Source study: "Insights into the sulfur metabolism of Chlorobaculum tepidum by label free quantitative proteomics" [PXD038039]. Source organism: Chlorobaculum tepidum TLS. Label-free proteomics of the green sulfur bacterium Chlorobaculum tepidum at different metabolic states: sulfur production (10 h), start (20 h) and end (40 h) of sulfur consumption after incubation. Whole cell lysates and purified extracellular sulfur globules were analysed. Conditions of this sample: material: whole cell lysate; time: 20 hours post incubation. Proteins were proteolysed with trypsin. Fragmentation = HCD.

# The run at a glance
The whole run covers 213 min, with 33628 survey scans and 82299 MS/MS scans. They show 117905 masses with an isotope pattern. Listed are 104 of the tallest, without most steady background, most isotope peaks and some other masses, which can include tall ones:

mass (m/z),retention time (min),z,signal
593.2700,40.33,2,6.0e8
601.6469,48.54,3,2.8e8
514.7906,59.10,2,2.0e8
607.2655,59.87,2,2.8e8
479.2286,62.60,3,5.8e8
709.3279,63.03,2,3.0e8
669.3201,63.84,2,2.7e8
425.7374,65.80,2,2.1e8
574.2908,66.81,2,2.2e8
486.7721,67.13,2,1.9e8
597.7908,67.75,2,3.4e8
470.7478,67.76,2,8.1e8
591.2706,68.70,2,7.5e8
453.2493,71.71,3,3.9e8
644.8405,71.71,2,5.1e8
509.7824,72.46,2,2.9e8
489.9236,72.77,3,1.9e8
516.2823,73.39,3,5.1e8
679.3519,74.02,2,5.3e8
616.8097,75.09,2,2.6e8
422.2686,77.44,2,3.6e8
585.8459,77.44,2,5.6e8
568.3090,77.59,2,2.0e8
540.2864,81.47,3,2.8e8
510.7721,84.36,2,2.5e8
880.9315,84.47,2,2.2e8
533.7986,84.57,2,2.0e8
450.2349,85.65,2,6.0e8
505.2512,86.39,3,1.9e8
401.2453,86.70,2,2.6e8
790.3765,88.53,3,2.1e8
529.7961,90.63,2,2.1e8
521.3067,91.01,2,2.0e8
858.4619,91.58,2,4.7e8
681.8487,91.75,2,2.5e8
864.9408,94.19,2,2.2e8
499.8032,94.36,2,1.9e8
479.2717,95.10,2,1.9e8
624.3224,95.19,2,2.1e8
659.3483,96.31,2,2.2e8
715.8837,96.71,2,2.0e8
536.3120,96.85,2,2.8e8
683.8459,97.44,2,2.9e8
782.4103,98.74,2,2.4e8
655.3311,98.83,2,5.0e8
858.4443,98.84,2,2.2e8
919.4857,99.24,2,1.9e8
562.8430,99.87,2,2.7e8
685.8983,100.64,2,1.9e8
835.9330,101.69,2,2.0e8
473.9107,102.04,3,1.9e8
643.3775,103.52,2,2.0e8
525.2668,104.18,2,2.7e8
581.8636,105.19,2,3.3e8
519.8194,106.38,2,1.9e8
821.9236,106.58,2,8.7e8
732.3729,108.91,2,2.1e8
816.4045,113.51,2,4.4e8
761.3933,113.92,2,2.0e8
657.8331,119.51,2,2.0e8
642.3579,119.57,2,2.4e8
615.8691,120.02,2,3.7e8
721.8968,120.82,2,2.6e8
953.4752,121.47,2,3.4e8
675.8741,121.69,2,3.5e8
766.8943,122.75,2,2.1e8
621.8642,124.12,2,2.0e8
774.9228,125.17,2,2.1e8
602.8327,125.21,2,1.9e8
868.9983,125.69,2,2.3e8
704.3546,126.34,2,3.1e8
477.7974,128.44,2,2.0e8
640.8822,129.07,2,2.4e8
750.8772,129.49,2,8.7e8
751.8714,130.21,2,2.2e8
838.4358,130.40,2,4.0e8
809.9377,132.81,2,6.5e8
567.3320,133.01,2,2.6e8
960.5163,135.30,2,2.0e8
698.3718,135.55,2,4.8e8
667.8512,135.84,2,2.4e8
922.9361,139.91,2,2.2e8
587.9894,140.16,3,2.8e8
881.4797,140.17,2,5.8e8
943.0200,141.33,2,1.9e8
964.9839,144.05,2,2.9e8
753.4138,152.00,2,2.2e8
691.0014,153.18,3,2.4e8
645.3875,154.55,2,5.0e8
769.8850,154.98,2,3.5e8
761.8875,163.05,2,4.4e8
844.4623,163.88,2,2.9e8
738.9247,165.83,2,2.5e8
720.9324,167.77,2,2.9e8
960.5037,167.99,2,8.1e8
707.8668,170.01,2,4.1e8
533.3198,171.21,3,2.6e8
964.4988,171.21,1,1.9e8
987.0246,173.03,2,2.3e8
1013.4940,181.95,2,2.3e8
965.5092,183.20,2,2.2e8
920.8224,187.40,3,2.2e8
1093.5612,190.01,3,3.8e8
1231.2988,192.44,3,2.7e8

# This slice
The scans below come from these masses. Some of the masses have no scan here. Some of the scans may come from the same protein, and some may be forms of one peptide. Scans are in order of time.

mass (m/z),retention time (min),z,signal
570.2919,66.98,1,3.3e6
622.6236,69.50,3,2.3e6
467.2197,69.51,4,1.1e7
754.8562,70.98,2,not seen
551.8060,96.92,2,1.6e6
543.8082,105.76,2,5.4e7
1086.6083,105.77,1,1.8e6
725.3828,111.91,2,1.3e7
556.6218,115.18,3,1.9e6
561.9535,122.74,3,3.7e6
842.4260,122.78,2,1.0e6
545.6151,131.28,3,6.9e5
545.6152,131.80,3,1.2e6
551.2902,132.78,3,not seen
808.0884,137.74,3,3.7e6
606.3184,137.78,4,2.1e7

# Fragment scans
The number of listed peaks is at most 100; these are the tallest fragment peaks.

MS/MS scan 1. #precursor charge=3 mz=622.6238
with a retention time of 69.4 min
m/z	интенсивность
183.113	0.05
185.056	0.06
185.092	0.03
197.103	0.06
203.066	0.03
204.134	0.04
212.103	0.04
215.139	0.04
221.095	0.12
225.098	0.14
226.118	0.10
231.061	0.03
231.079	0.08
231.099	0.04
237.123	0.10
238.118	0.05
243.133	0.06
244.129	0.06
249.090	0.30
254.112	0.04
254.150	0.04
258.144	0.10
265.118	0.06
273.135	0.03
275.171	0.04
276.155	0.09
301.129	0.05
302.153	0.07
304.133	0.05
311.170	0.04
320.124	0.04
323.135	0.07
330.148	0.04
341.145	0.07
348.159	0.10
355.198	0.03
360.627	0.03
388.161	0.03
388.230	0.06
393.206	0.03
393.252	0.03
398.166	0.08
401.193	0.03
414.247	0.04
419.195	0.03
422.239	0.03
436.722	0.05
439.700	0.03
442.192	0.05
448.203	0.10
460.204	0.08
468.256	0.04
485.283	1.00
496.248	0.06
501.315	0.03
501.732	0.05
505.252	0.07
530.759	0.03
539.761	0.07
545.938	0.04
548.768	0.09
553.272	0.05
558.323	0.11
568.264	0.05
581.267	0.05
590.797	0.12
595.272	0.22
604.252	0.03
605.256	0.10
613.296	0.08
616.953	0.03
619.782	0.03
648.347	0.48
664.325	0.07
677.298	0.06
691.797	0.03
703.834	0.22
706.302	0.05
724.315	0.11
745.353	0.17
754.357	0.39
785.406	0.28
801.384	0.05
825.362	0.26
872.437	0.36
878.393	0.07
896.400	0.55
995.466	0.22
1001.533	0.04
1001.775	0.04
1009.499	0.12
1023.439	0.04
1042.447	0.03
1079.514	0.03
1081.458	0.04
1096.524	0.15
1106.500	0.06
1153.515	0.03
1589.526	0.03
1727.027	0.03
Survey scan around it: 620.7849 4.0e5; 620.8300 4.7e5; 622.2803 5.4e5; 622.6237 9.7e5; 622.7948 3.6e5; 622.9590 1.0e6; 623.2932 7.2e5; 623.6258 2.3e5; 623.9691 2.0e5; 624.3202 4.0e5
Explained peaks: y4 (388.230) | y5 +P (485.283) | y6 +Y (648.347) | y7 +H (785.406) | y7(2+) (393.206) | y8 +S (872.437) | y8(2+) (436.722) | y9 +H (1009.499) | y9(2+) (505.252) | y10 +S (1096.524) | y10(2+) (548.768) | y12(2+) +YF (703.834) | y13(2+) +T (754.357) | y14(3+) +K (545.938) | b2 +DD (231.061) | b4 +KT (460.204) | b9 (1081.458) | y5-NH3 (468.256) | y9-H2O(2+) (496.248) | y10-H2O(2+) (539.761) | y11-H2O(2+) (613.296) | y13-H2O(2+) (745.353) | b3-H2O (341.145) | b4-H2O (442.192) | b5-H2O (605.256) | a2 (203.066) | precursor-NH3(3+) (616.953) | internal SH-CO (197.103) | internal PGG (212.103) | internal SH (225.098) | internal TY-CO (237.123) | internal DK (244.129) | internal TY (265.118) | internal HY-CO (273.135) | internal HY (301.129) | internal PGGV (311.170) | internal SHY (388.161)
Rank 1: DDKTYFSHSHYPGGVR
P(correct): 0.99
Protein: Large ribosomal subunit protein uL13 (rplM, Q8KBK4)
Likely also present: M(ox)TVATEFGDEK [z=2] - b2 (249.090) | y2 (276.155) | b3 (348.159) | b4 (419.195) | y4 (448.203) | y5 (595.272) | y6 (724.315) | y7 (825.362) | y8 (896.400) | y9 (995.466)

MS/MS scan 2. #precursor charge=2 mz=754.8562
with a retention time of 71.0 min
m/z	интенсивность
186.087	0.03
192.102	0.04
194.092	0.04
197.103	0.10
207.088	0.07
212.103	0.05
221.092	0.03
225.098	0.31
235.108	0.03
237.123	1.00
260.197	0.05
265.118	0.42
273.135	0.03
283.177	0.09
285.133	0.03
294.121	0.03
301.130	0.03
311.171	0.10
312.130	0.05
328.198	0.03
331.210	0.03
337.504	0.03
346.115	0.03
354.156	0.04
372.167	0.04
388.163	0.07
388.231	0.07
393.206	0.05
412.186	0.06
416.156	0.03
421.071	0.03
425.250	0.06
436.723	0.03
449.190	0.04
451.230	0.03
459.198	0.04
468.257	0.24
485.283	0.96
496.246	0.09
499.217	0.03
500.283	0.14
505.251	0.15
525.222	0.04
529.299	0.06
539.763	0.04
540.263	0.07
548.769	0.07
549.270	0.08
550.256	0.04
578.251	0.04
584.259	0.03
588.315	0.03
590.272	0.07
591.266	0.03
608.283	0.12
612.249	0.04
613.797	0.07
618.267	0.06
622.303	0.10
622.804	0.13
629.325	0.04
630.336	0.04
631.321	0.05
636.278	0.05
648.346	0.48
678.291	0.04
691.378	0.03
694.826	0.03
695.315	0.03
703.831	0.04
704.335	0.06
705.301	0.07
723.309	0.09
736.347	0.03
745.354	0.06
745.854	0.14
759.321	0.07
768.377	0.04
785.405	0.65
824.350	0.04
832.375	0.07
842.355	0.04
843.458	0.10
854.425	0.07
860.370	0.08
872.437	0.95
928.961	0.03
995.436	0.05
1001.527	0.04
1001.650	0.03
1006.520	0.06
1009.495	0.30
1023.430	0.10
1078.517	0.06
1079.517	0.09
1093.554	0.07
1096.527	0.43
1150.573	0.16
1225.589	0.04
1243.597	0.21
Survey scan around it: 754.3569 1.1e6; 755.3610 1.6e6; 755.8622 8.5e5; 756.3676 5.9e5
Explained peaks: y3 +GVR (331.210) | y4 +G (388.231) | y5 +P (485.283) | y6 +Y (648.346) | y7 +H (785.405) | y7(2+) (393.206) | y8 +S (872.437) | y8(2+) (436.723) | y9 +H (1009.495) | y9(2+) (505.251) | y10 +S (1096.527) | y10(2+) (548.769) | y11 +F (1243.597) | y11(2+) (622.303) | y12(2+) +Y (703.831) | b2 +TY (265.118) | b3 +F (412.186) | b4 +S (499.217) | b5 +H (636.278) | b6 +S (723.309) | b7 +H (860.370) | b8 +Y (1023.430) | y5-NH3 (468.257) | y6-NH3 (631.321) | y7-NH3 (768.377) | y8-H2O (854.425) | y9-H2O(2+) (496.246) | y10-H2O (1078.517) | y10-H2O(2+) (539.763) | y11-H2O (1225.589) | y12-H2O(2+) (694.826) | y12-NH3(2+) (695.315) | b5-H2O (618.267) | b6-H2O (705.301) | b7-H2O (842.355) | a2 (237.123) | a5 (608.283) | a7 (832.375) | a8 (995.436) | precursor-H2O(2+) (745.354) | internal SH-CO (197.103) | internal SH-H2O (207.088) | internal PGG (212.103) | internal SH (225.098) | internal FS (235.108) | internal HY-CO (273.135) | internal SHS-H2O (294.121) | internal HY (301.130) | internal PGGV (311.171) | internal SHS (312.130) | internal FSH-H2O (354.156) | internal FSH (372.167) | internal SHY (388.163) | internal SHSH (449.190) | internal FSHS (459.198) | internal HSHY (525.222) | y10-H2O(2+) iso1 (540.263) | y10(2+) iso1 (549.270) | y11(2+) iso1 (622.804) | y12(2+) iso1 (704.335) | precursor-H2O(2+) iso1 (745.854) | y10-H2O iso1 (1079.517)
Rank 1: TYFSHSHYPGGVR picked at isotope +1
P(correct): 0.99
Protein: Large ribosomal subunit protein uL13 (rplM, Q8KBK4)

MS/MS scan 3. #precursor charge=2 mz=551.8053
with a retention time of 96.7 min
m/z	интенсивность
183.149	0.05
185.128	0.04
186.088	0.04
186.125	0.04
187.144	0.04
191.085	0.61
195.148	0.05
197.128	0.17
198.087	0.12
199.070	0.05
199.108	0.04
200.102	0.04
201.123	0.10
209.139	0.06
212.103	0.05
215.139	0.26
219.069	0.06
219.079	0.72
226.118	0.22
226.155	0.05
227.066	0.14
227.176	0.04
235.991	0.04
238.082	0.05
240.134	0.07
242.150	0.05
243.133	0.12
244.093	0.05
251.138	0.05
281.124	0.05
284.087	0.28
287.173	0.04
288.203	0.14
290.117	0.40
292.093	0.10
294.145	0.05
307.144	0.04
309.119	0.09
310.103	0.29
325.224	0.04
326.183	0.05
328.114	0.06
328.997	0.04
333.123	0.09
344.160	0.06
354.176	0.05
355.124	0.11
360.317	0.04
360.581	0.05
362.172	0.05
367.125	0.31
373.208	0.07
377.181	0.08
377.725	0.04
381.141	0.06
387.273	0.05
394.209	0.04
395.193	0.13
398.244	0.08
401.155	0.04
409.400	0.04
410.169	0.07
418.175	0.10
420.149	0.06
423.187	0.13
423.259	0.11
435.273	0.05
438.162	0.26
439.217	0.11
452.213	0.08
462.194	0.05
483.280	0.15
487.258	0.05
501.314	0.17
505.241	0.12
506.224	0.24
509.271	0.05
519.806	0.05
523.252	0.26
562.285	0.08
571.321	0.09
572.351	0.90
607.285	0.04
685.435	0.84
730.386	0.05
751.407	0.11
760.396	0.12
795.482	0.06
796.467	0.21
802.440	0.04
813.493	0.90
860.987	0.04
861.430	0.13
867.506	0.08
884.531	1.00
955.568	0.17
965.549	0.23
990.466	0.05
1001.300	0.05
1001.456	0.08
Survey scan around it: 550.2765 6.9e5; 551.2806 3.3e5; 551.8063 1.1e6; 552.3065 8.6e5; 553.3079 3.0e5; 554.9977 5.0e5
Explained peaks: y2 +LR (288.203) | y3 +V (387.273) | y4 +N (501.314) | y5 +A (572.351) | y6 +I (685.435) | y7 +Q (813.493) | y8 +A (884.531) | y9 +A (955.568) | b2 +M(ox)A (219.079) | b3 +A (290.117) | b4 +Q (418.175) | y7-NH3 (796.467) | y8-NH3 (867.506) | b3-CH4SO (226.118) | b4-CH4SO (354.176) | b8-CH4SO (751.407) | a2 (191.085) | precursor-CH4SO(2+) (519.806) | internal IA (185.128) | internal AN (186.088) | internal AQ (200.102) | internal QI (242.150)
Rank 1: M(ox)AAQIANVLR
P(correct): 0.99
Protein: Large ribosomal subunit protein uL13 (rplM, Q8KBK4)

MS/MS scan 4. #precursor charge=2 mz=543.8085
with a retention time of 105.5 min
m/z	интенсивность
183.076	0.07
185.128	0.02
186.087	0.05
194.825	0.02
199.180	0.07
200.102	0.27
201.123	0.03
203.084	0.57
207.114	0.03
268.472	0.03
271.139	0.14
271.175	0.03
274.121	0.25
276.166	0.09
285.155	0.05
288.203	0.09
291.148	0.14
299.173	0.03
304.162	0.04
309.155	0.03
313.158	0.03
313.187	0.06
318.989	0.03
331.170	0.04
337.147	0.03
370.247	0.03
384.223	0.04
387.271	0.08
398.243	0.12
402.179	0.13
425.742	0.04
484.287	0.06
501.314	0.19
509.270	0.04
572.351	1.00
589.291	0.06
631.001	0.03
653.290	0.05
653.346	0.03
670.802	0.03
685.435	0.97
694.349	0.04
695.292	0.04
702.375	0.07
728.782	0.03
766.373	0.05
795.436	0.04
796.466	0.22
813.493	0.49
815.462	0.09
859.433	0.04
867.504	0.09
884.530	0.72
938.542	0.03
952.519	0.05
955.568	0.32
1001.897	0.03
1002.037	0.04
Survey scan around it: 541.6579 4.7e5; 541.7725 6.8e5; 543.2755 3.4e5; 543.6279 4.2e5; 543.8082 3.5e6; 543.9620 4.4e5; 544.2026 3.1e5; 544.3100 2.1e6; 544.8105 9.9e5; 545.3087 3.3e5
Against scan 3, this peptide measures about 15.99 Da lighter. The peaks in common include that scan's y2, y3, y4, y5, y6, y7, y8 and y9. Moved by the same mass: scan 3's b2 to 203.084, b3 to 274.121, b4 to 402.179.
Explained peaks: y2 +LR (288.203) | y3 +V (387.271) | y4 +N (501.314) | y5 +A (572.351) | y6 +I (685.435) | y7 +Q (813.493) | y8 +A (884.530) | y9 +A (955.568) | b2 +MA (203.084) | b3 +A (274.121) | b4 +Q (402.179) | y2-NH3 (271.175) | y3-NH3 (370.247) | y4-NH3 (484.287) | y7-NH3 (796.466) | y8-NH3 (867.504) | y9-NH3 (938.542) | internal IA (185.128) | internal AN (186.087) | internal AQ (200.102) | internal AAQ (271.139) | internal ANV (285.155) | internal IAN (299.173) | internal AQI (313.187) | internal AAQI (384.223)
Rank 1: MAAQIANVLR
P(correct): 0.99
Protein: Large ribosomal subunit protein uL13 (rplM, Q8KBK4)

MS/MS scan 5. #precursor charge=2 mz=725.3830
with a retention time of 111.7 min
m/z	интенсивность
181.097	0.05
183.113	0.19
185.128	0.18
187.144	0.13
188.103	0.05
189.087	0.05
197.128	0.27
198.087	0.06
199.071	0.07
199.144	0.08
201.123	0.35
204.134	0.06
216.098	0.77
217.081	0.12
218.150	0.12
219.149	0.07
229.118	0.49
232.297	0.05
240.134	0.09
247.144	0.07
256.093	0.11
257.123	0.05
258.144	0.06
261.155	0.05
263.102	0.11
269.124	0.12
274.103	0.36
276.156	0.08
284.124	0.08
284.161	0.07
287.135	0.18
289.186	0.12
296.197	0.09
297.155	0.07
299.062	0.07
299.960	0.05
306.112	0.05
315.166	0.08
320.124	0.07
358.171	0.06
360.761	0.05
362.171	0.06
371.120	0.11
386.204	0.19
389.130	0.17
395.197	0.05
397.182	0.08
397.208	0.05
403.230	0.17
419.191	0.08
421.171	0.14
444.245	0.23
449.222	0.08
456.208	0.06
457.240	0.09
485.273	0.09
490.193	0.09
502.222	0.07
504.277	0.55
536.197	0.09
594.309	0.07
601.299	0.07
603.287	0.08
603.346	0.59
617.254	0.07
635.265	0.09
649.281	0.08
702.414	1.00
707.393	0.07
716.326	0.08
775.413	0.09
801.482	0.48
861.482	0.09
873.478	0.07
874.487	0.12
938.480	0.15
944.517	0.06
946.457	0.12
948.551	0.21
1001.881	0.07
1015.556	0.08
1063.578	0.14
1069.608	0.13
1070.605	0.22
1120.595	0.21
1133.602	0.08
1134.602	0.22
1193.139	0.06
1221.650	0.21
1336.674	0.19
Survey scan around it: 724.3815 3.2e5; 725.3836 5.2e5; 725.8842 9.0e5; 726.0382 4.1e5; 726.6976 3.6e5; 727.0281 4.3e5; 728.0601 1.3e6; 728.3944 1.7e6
Explained peaks: y2 +AK (218.150) | y3 +A (289.186) | y4 +N (403.230) | y5 +T (504.277) | y6 +V (603.346) | y7 +V (702.414) | y8 +V (801.482) | y9 +F (948.551) | y10 +D (1063.578) | y11 +G (1120.595) | y12 +T (1221.650) | y13 +D (1336.674) | b2 +ID (229.118) | b6 (649.281) | y4-NH3 (386.204) | a2 (201.123) | internal DTG-H2O (256.093) | internal NAA (257.123) | internal TNA-H2O (269.124) | internal DTG (274.103) | internal TNA (287.135) | internal VTN-H2O (297.155) | internal VTN (315.166) | internal GDF (320.124) | internal TNAA (358.171) | internal DFV (362.171) | internal DTGD (389.130) | internal GDFV (419.191) | internal TGDF (421.171)
Rank 1: IDTGDFVVVTNAAK
P(correct): 0.99
Protein: Large ribosomal subunit protein uL13 (rplM, Q8KBK4)

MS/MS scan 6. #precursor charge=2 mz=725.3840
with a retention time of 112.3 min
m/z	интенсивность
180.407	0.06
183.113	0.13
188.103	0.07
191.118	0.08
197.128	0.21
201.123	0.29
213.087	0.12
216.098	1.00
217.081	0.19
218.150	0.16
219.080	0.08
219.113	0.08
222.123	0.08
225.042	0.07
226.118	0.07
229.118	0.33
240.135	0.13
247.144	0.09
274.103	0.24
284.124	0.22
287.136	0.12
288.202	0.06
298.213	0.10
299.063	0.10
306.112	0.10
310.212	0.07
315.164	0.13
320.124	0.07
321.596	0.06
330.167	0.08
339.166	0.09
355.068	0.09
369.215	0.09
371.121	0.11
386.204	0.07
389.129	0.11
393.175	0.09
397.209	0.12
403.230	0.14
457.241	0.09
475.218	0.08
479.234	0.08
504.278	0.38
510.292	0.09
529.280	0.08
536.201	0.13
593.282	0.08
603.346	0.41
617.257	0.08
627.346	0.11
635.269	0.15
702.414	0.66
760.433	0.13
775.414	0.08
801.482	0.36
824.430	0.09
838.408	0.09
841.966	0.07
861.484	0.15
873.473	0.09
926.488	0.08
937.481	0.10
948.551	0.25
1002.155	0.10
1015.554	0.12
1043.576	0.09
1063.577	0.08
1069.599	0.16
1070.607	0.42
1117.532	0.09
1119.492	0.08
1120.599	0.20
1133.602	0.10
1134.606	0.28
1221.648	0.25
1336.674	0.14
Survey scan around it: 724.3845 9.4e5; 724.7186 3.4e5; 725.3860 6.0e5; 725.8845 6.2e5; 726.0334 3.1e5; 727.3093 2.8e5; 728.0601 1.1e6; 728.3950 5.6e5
Same precursor as scan 5. The peaks in common include scan 5's y6, y7, y8, y9, y10, y11, y12 and y13.
Explained peaks: y2 +AK (218.150) | y4 +NA (403.230) | y5 +T (504.278) | y6 +V (603.346) | y7 +V (702.414) | y8 +V (801.482) | y9 +F (948.551) | y10 +D (1063.577) | y11 +G (1120.599) | y12 +T (1221.648) | y13 +D (1336.674) | b2 +ID (229.118) | b3 +T (330.167) | y4-NH3 (386.204) | a2 (201.123) | internal DTG (274.103) | internal TNA (287.136) | internal VVV (298.213) | internal VTN (315.164) | internal GDF (320.124) | internal DTGD (389.129)
Rank 1: IDTGDFVVVTNAAK
P(correct): 0.99
Protein: Large ribosomal subunit protein uL13 (rplM, Q8KBK4)

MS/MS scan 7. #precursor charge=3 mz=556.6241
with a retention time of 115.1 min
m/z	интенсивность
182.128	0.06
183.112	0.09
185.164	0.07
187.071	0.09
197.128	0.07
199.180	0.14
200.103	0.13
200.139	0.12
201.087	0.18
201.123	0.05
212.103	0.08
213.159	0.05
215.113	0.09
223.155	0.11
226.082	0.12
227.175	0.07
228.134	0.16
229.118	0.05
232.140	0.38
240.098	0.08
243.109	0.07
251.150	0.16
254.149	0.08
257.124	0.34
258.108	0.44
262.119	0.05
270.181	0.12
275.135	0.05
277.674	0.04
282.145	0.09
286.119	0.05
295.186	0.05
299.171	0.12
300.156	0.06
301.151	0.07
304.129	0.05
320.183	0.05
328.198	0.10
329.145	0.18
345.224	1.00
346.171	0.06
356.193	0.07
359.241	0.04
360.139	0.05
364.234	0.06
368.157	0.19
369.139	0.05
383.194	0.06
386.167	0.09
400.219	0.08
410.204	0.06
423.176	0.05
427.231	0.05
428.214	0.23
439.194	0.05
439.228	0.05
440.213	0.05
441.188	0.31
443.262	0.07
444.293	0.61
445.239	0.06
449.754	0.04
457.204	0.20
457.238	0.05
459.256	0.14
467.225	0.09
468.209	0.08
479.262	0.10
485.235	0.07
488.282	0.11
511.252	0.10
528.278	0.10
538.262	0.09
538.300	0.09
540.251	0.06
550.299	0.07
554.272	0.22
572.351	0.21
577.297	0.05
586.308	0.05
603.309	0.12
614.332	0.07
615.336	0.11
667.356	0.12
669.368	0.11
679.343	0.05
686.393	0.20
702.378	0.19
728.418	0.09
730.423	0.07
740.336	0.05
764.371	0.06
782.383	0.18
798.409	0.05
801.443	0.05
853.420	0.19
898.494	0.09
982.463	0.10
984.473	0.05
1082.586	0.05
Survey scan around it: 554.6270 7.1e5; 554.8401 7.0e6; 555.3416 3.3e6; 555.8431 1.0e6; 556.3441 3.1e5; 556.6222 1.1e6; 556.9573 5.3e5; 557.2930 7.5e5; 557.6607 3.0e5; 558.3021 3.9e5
Explained peaks: y2 +GR (232.140) | y3 +L (345.224) | y4 +V (444.293) | y5 +Q (572.351) | y6 +N (686.393) | y11(2+) (614.332) | b2 +TW(ox) (304.129) | b3 +H (441.188) | b4 +I (554.272) | b5 +I (667.356) | b6 +D (782.383) | b7 +A (853.420) | b8 +E (982.463) | y2-NH3 (215.113) | y3-NH3 (328.198) | y6-NH3 (669.368) | y7-NH3 (798.409) | y9-NH3 (984.473) | b2-H2O (286.119) | b3-H2O (423.176) | b6-H2O (764.371) | internal VLG (270.181) | internal IDA (300.156) | internal HII (364.234) | internal HIID (479.262)
Rank 1: TW(ox)HIIDAENQVLGR
P(correct): 0.75
Protein: Large ribosomal subunit protein uL13 (rplM, Q8KBK4), if the peptide is right

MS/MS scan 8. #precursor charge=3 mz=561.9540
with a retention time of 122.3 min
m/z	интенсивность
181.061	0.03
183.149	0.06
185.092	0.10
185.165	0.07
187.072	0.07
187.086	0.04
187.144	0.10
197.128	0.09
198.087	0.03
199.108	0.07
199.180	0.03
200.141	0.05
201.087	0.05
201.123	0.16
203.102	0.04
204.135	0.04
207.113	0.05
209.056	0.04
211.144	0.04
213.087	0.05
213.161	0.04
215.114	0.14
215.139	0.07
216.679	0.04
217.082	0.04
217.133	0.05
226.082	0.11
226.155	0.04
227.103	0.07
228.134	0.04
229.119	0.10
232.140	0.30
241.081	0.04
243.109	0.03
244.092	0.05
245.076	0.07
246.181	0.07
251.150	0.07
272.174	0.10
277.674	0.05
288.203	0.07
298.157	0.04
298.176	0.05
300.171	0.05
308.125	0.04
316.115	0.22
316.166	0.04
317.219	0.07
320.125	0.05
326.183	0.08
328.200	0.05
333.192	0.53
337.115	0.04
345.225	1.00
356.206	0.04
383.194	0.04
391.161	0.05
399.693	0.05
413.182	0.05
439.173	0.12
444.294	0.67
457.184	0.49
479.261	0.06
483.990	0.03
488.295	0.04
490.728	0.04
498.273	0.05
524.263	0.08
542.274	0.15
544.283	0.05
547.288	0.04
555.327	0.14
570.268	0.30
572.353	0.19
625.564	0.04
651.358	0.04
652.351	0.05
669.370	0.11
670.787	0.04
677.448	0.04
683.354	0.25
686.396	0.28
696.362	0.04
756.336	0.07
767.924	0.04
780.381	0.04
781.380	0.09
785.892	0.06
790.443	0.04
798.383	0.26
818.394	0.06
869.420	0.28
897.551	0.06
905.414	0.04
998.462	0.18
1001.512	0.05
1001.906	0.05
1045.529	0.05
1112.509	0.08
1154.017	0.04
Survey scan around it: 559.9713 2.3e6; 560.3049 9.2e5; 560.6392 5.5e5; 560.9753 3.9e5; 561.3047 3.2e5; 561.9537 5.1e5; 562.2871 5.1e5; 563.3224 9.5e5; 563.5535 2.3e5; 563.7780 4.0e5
Explained peaks: y2 +GR (232.140) | y3 +L (345.225) | y4 +V (444.294) | y5 +Q (572.353) | y6 +N (686.396) | y9 +DAE (1001.512) | b2 +TW(diox) (320.125) | b3 +H (457.184) | b4 +I (570.268) | b5 +I (683.354) | b6 +D (798.383) | b6(2+) (399.693) | b7 +A (869.420) | b8 +E (998.462) | b9 +N (1112.509) | y2-NH3 (215.114) | y3-NH3 (328.200) | y5-NH3 (555.327) | y6-NH3 (669.370) | b3-H2O (439.173) | b8-H2O(2+) (490.728) | a4 (542.274) | internal VL-CO (185.165) | internal DA (187.072) | internal QV-CO (200.141) | internal AE (201.087) | internal ID-CO (201.123) | internal VL (213.161) | internal EN-H2O (226.082) | internal QV (228.134) | internal ID (229.119) | internal NQ (243.109) | internal EN (244.092) | internal HI (251.150) | internal DAE (316.115) | internal HIID (479.261)
Rank 1: TW(diox)HIIDAENQVLGR
P(correct): 0.85
Protein: Large ribosomal subunit protein uL13 (rplM, Q8KBK4)

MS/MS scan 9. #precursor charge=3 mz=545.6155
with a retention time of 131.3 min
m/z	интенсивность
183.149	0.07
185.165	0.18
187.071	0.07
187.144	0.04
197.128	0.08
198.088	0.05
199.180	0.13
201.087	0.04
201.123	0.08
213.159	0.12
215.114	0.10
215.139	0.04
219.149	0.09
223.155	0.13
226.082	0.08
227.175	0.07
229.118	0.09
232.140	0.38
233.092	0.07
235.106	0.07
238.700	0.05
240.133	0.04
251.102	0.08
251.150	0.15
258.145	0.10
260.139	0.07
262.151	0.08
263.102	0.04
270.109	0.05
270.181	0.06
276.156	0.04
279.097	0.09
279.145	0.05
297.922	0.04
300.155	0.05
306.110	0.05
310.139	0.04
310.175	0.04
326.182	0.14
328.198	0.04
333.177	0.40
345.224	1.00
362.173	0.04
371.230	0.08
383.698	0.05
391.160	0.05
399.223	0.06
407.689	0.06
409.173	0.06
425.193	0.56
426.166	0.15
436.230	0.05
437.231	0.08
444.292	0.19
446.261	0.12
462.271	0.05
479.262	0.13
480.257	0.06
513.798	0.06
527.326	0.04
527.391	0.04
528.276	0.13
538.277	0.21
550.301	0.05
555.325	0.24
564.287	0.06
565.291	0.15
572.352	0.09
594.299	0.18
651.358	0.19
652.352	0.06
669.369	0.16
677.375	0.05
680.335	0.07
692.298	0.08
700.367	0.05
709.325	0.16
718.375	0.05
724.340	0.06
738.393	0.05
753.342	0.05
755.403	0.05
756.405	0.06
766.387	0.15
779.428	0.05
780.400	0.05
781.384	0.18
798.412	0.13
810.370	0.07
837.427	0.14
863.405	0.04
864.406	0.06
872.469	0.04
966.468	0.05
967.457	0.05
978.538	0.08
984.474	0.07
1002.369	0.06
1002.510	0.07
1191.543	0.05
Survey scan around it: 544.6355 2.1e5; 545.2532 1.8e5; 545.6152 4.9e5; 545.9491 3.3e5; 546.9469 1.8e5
Compared with scan 8, this peptide measures about 49.02 Da lighter. Shared peaks include that scan's y2, y3, y4 and y5.
Explained peaks: y2 +GR (232.140) | y3 +L (345.224) | y4 +V (444.292) | y5 +Q (572.352) | y6 +N(-nh3) (669.369) | y7 +E (798.412) | y9 +DA (984.474) | b3 +TWH (425.193) | b4 +I (538.277) | b5 +I (651.358) | b5(2+) (326.182) | b6 +D (766.387) | b6(2+) (383.698) | b7 +A (837.427) | b8 +E (966.468) | b10 +N(-nh3)Q (1191.543) | y2-NH3 (215.114) | y3-NH3 (328.198) | y5-NH3 (555.325) | y7-H2O (780.400) | y7-NH3 (781.384) | a2 (260.139) | a6 (738.393) | internal VL-CO (185.165) | internal DA (187.071) | internal N(-nh3)Q-CO (198.088) | internal II-CO (199.180) | internal AE (201.087) | internal ID-CO (201.123) | internal VL (213.159) | internal HI-CO (223.155) | internal N(-nh3)Q (226.082) | internal II (227.175) | internal ID (229.118) | internal HI (251.150) | internal VLG (270.181) | internal IDA (300.155) | internal WHI (437.231) | internal HIID (479.262)
Rank 1: TWHIIDAEN(-nh3)QVLGR
P(correct): 0.70
Competing matches: TWHIIDAENQ(-nh3)VLGR 0.05
Protein: Large ribosomal subunit protein uL13 (rplM, Q8KBK4), if the peptide is right

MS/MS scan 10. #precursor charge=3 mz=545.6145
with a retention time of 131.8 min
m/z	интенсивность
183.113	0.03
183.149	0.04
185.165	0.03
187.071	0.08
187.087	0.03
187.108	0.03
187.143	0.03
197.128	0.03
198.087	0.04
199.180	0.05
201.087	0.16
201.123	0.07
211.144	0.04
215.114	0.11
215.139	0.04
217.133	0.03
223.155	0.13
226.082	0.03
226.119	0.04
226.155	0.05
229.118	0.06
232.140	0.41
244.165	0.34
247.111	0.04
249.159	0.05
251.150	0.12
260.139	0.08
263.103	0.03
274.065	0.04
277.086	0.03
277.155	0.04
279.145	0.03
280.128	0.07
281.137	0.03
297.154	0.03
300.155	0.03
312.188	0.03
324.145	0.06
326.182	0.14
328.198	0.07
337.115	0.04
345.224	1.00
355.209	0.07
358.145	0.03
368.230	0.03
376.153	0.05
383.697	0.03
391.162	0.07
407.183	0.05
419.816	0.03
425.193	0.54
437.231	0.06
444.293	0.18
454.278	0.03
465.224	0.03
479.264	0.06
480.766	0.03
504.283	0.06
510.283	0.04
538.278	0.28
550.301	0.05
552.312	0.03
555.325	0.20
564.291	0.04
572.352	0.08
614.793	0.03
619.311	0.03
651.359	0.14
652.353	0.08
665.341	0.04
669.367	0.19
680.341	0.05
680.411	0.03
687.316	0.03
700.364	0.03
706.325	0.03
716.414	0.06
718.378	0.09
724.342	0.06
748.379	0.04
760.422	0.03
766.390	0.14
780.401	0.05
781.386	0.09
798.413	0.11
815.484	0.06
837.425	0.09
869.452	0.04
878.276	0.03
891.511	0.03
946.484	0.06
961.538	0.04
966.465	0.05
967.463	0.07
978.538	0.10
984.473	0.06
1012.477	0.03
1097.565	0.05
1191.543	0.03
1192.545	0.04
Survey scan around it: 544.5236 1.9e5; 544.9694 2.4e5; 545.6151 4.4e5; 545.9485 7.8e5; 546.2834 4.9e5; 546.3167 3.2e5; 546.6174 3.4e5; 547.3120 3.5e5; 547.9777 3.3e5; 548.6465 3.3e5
Compared with scan 8, this peptide measures about 49.02 Da lighter. The peaks in common include scan 8's y2, y3, y4 and y5.
Explained peaks: y2 +GR (232.140) | y3 +L (345.224) | y4 +V (444.293) | y5 +Q (572.352) | y6 +N(-nh3) (669.367) | y7 +E (798.413) | y8 +A (869.452) | y9 +D (984.473) | y10 +I (1097.565) | b3 +TWH (425.193) | b4 +I (538.278) | b5 +I (651.359) | b5(2+) (326.182) | b6 +D (766.390) | b6(2+) (383.697) | b7 +A (837.425) | b8 +E (966.465) | b10 +N(-nh3)Q (1191.543) | y2-NH3 (215.114) | y3-NH3 (328.198) | y5-NH3 (555.325) | y7-H2O (780.401) | y7-NH3 (781.386) | b3-H2O (407.183) | b6-H2O (748.379) | a2 (260.139) | a4 (510.283) | internal DA (187.071) | internal N(-nh3)Q-CO (198.087) | internal AE (201.087) | internal ID-CO (201.123) | internal HI-CO (223.155) | internal N(-nh3)Q (226.082) | internal ID (229.118) | internal HI (251.150) | internal IDA (300.155) | internal WH (324.145) | internal WHI (437.231) | internal HIID (479.264) | b10 iso1 (1192.545)
Rank 1: TWHIIDAEN(-nh3)QVLGR
P(correct): 0.70
Protein: Large ribosomal subunit protein uL13 (rplM, Q8KBK4), if the peptide is right

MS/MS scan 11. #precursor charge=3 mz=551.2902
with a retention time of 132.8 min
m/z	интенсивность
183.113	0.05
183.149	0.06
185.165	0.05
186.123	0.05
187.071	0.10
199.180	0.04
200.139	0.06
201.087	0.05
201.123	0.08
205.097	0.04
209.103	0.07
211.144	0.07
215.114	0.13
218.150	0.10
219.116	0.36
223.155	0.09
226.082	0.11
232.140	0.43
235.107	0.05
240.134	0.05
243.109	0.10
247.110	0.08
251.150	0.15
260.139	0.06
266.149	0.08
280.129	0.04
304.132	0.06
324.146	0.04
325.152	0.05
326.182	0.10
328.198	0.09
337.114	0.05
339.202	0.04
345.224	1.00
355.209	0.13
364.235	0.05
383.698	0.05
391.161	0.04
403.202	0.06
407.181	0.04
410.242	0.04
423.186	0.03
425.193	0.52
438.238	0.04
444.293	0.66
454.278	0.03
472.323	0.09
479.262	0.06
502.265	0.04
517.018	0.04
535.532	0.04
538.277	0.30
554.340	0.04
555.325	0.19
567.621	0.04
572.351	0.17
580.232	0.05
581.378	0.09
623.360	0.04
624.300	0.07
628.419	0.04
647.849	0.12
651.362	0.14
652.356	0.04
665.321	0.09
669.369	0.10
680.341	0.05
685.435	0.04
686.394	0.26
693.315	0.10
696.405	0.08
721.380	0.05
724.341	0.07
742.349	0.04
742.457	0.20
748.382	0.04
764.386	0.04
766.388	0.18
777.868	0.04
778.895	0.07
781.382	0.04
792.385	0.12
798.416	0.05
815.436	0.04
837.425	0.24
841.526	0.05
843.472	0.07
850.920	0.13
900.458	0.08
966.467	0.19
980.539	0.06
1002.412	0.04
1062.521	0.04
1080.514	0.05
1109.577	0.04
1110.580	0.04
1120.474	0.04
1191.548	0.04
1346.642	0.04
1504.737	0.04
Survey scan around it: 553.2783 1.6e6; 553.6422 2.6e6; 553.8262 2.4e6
Compared with scan 8, the neutral mass is about 31.99 Da lighter. Shared peaks include that scan's y2, y3, y4, y5 and y6. Moved by the same mass, divided by the ion's charge: that scan's b3 to 425.193, b4 to 538.277, b5 to 651.362, b6 to 766.388, b6(2+) to 383.698.
Explained peaks: y2 +GR (232.140) | y3 +L (345.224) | y4 +V (444.293) | y5 +Q (572.351) | y6 +N (686.394) | y7 +E (815.436) | b3 +TWH (425.193) | b4 +I (538.277) | b5 +I (651.362) | b5(2+) (326.182) | b6 +D (766.388) | b6(2+) (383.698) | b7 +A (837.425) | b8 +E (966.467) | b9 +N (1080.514) | y2-NH3 (215.114) | y3-NH3 (328.198) | y5-NH3 (555.325) | y6-NH3 (669.369) | y7-NH3 (798.416) | b3-H2O (407.181) | b6-H2O (748.382) | b10-NH3 (1191.548) | a2 (260.139) | internal DA (187.071) | internal AE (201.087) | internal HI-CO (223.155) | internal NQ (243.109) | internal HI (251.150) | internal WH (324.146) | internal HII (364.235) | internal HIID (479.262)
Rank 1: TWHIIDAENQVLGR
P(correct): 0.99
Protein: Large ribosomal subunit protein uL13 (rplM, Q8KBK4)
Likely also present: M(ox)VGVVGSDFGKEHFDLLHAK [z=4] - y2 (218.150) | b2 (247.110) | b3 (304.132) | y3 (355.209) | b4 (403.202) | y5 (581.378) | y6 (696.405) | y7 (843.472) | y9 (1109.577)

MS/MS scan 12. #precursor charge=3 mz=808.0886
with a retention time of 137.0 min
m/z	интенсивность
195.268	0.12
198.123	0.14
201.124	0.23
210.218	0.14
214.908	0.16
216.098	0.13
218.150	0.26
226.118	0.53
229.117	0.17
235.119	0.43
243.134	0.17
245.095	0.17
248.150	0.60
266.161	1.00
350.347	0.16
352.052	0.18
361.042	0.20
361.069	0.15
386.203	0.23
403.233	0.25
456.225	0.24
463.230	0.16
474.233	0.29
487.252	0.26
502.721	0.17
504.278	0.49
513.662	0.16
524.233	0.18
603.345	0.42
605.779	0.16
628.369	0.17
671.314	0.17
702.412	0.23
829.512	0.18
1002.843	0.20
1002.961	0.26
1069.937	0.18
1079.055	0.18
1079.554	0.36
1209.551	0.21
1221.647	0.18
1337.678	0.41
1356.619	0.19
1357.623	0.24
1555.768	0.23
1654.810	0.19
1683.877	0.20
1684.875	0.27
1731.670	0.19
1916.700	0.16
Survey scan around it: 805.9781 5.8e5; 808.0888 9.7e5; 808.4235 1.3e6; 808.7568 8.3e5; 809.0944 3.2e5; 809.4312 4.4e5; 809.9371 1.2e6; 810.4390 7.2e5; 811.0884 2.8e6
Compared with scan 6, this peptide measures about 972.49 Da heavier. Shared peaks include that scan's y2, y4, y5, y6, y7 and y12.
Explained peaks: y2 +AK (218.150) | y4 +NA (403.233) | y5 +T (504.278) | y6 +V (603.345) | y7 +V (702.412) | y12 (1221.647) | y16 (1683.877) | y20(2+) (1079.055) | b2 +HK (266.161) | b8(2+) (487.252) | y2-NH3 (201.124) | y4-NH3 (386.203) | b2-H2O (248.150) | internal PHID (463.230) | internal PQFT (474.233) | y20(2+) iso1 (1079.554) | y16 iso1 (1684.875)
Rank 1: HKPQFTPHIDTGDFVVVTNAAK
P(correct): 0.90
Protein: Large ribosomal subunit protein uL13 (rplM, Q8KBK4)

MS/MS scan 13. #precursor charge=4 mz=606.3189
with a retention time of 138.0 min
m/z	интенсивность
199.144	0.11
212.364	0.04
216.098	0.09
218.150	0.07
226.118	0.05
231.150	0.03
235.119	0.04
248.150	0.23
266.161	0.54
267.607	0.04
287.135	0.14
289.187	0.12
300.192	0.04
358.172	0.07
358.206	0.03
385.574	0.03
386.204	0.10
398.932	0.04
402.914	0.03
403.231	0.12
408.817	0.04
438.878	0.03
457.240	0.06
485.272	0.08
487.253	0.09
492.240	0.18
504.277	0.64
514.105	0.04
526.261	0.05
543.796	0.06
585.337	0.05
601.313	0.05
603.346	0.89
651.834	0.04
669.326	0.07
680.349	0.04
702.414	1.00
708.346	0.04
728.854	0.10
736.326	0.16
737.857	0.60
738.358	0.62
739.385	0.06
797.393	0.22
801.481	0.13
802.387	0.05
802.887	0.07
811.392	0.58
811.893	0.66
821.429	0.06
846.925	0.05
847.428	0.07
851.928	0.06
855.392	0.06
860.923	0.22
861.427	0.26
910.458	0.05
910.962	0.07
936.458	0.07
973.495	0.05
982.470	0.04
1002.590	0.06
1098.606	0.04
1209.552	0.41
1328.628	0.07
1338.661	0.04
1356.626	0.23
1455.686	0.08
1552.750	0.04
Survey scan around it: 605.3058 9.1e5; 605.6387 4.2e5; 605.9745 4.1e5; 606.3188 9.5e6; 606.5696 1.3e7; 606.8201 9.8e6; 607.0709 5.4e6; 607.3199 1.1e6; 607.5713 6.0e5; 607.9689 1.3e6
Same neutral mass as scan 12, at another charge. Shared peaks include scan 12's b2, b8(2+), y2, y4, y5, y6 and y7.
Explained peaks: y2 +AK (218.150) | y3 +A (289.187) | y4 +N (403.231) | y5 +T (504.277) | y6 +V (603.346) | y7 +V (702.414) | y8 +V (801.481) | b2 +HK (266.161) | b6 (739.385) | b8 +PH (973.495) | b8(2+) (487.253) | b9(2+) +I (543.796) | b10(2+) +D (601.313) | b11(2+) +T (651.834) | b12(2+) +G (680.349) | b13(2+) +D (737.857) | b13(3+) (492.240) | b14(2+) +F (811.392) | b15(2+) +V (860.923) | b16(2+) +V (910.458) | y4-NH3 (386.204) | y6-H2O (585.337) | b2-H2O (248.150) | b13-H2O(2+) (728.854) | b14-H2O(2+) (802.387) | b15-H2O(2+) (851.928) | internal VV (199.144) | internal TN (216.098) | internal PQ (226.118) | internal PH (235.119) | internal TNA (287.135) | internal VVT (300.192) | internal TNAA (358.172) | internal PQFTPH (708.346) | b13(2+) iso1 (738.358) | b14-H2O(2+) iso1 (802.887) | b14(2+) iso1 (811.893) | b15(2+) iso1 (861.427) | b16(2+) iso1 (910.962)
Rank 1: HKPQFTPHIDTGDFVVVTNAAK
P(correct): 0.99
Protein: Large ribosomal subunit protein uL13 (rplM, Q8KBK4)

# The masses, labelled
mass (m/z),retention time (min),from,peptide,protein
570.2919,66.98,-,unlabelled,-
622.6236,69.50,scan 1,DDKTYFSHSHYPGGVR,rplM
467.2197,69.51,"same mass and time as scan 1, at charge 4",DDKTYFSHSHYPGGVR,rplM
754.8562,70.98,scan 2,TYFSHSHYPGGVR picked at isotope +1,rplM
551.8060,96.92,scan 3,M(ox)AAQIANVLR,rplM
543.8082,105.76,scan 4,MAAQIANVLR,rplM
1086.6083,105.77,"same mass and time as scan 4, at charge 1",MAAQIANVLR,rplM
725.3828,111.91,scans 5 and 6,IDTGDFVVVTNAAK,rplM
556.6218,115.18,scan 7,TW(ox)HIIDAENQVLGR (uncertain),"rplM, if the peptide is right"
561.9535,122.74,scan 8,TW(diox)HIIDAENQVLGR,rplM
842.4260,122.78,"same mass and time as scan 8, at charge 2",TW(diox)HIIDAENQVLGR,rplM
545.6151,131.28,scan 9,TWHIIDAEN(-nh3)QVLGR (uncertain),"rplM, if the peptide is right"
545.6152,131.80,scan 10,TWHIIDAEN(-nh3)QVLGR (uncertain),"rplM, if the peptide is right"
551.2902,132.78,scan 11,TWHIIDAENQVLGR,rplM
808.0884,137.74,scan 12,HKPQFTPHIDTGDFVVVTNAAK,rplM
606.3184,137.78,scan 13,HKPQFTPHIDTGDFVVVTNAAK,rplM

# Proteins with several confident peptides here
- Scans 1, 2, 3, 4, 5, 6, 8, 11, 12 and 13: 6 peptides of Large ribosomal subunit protein uL13 (rplM, Q8KBK4). These scans cover residues 20-43, 46-67 and 76-91 of its 150 residues. Scans 7, 9 and 10 may belong here too.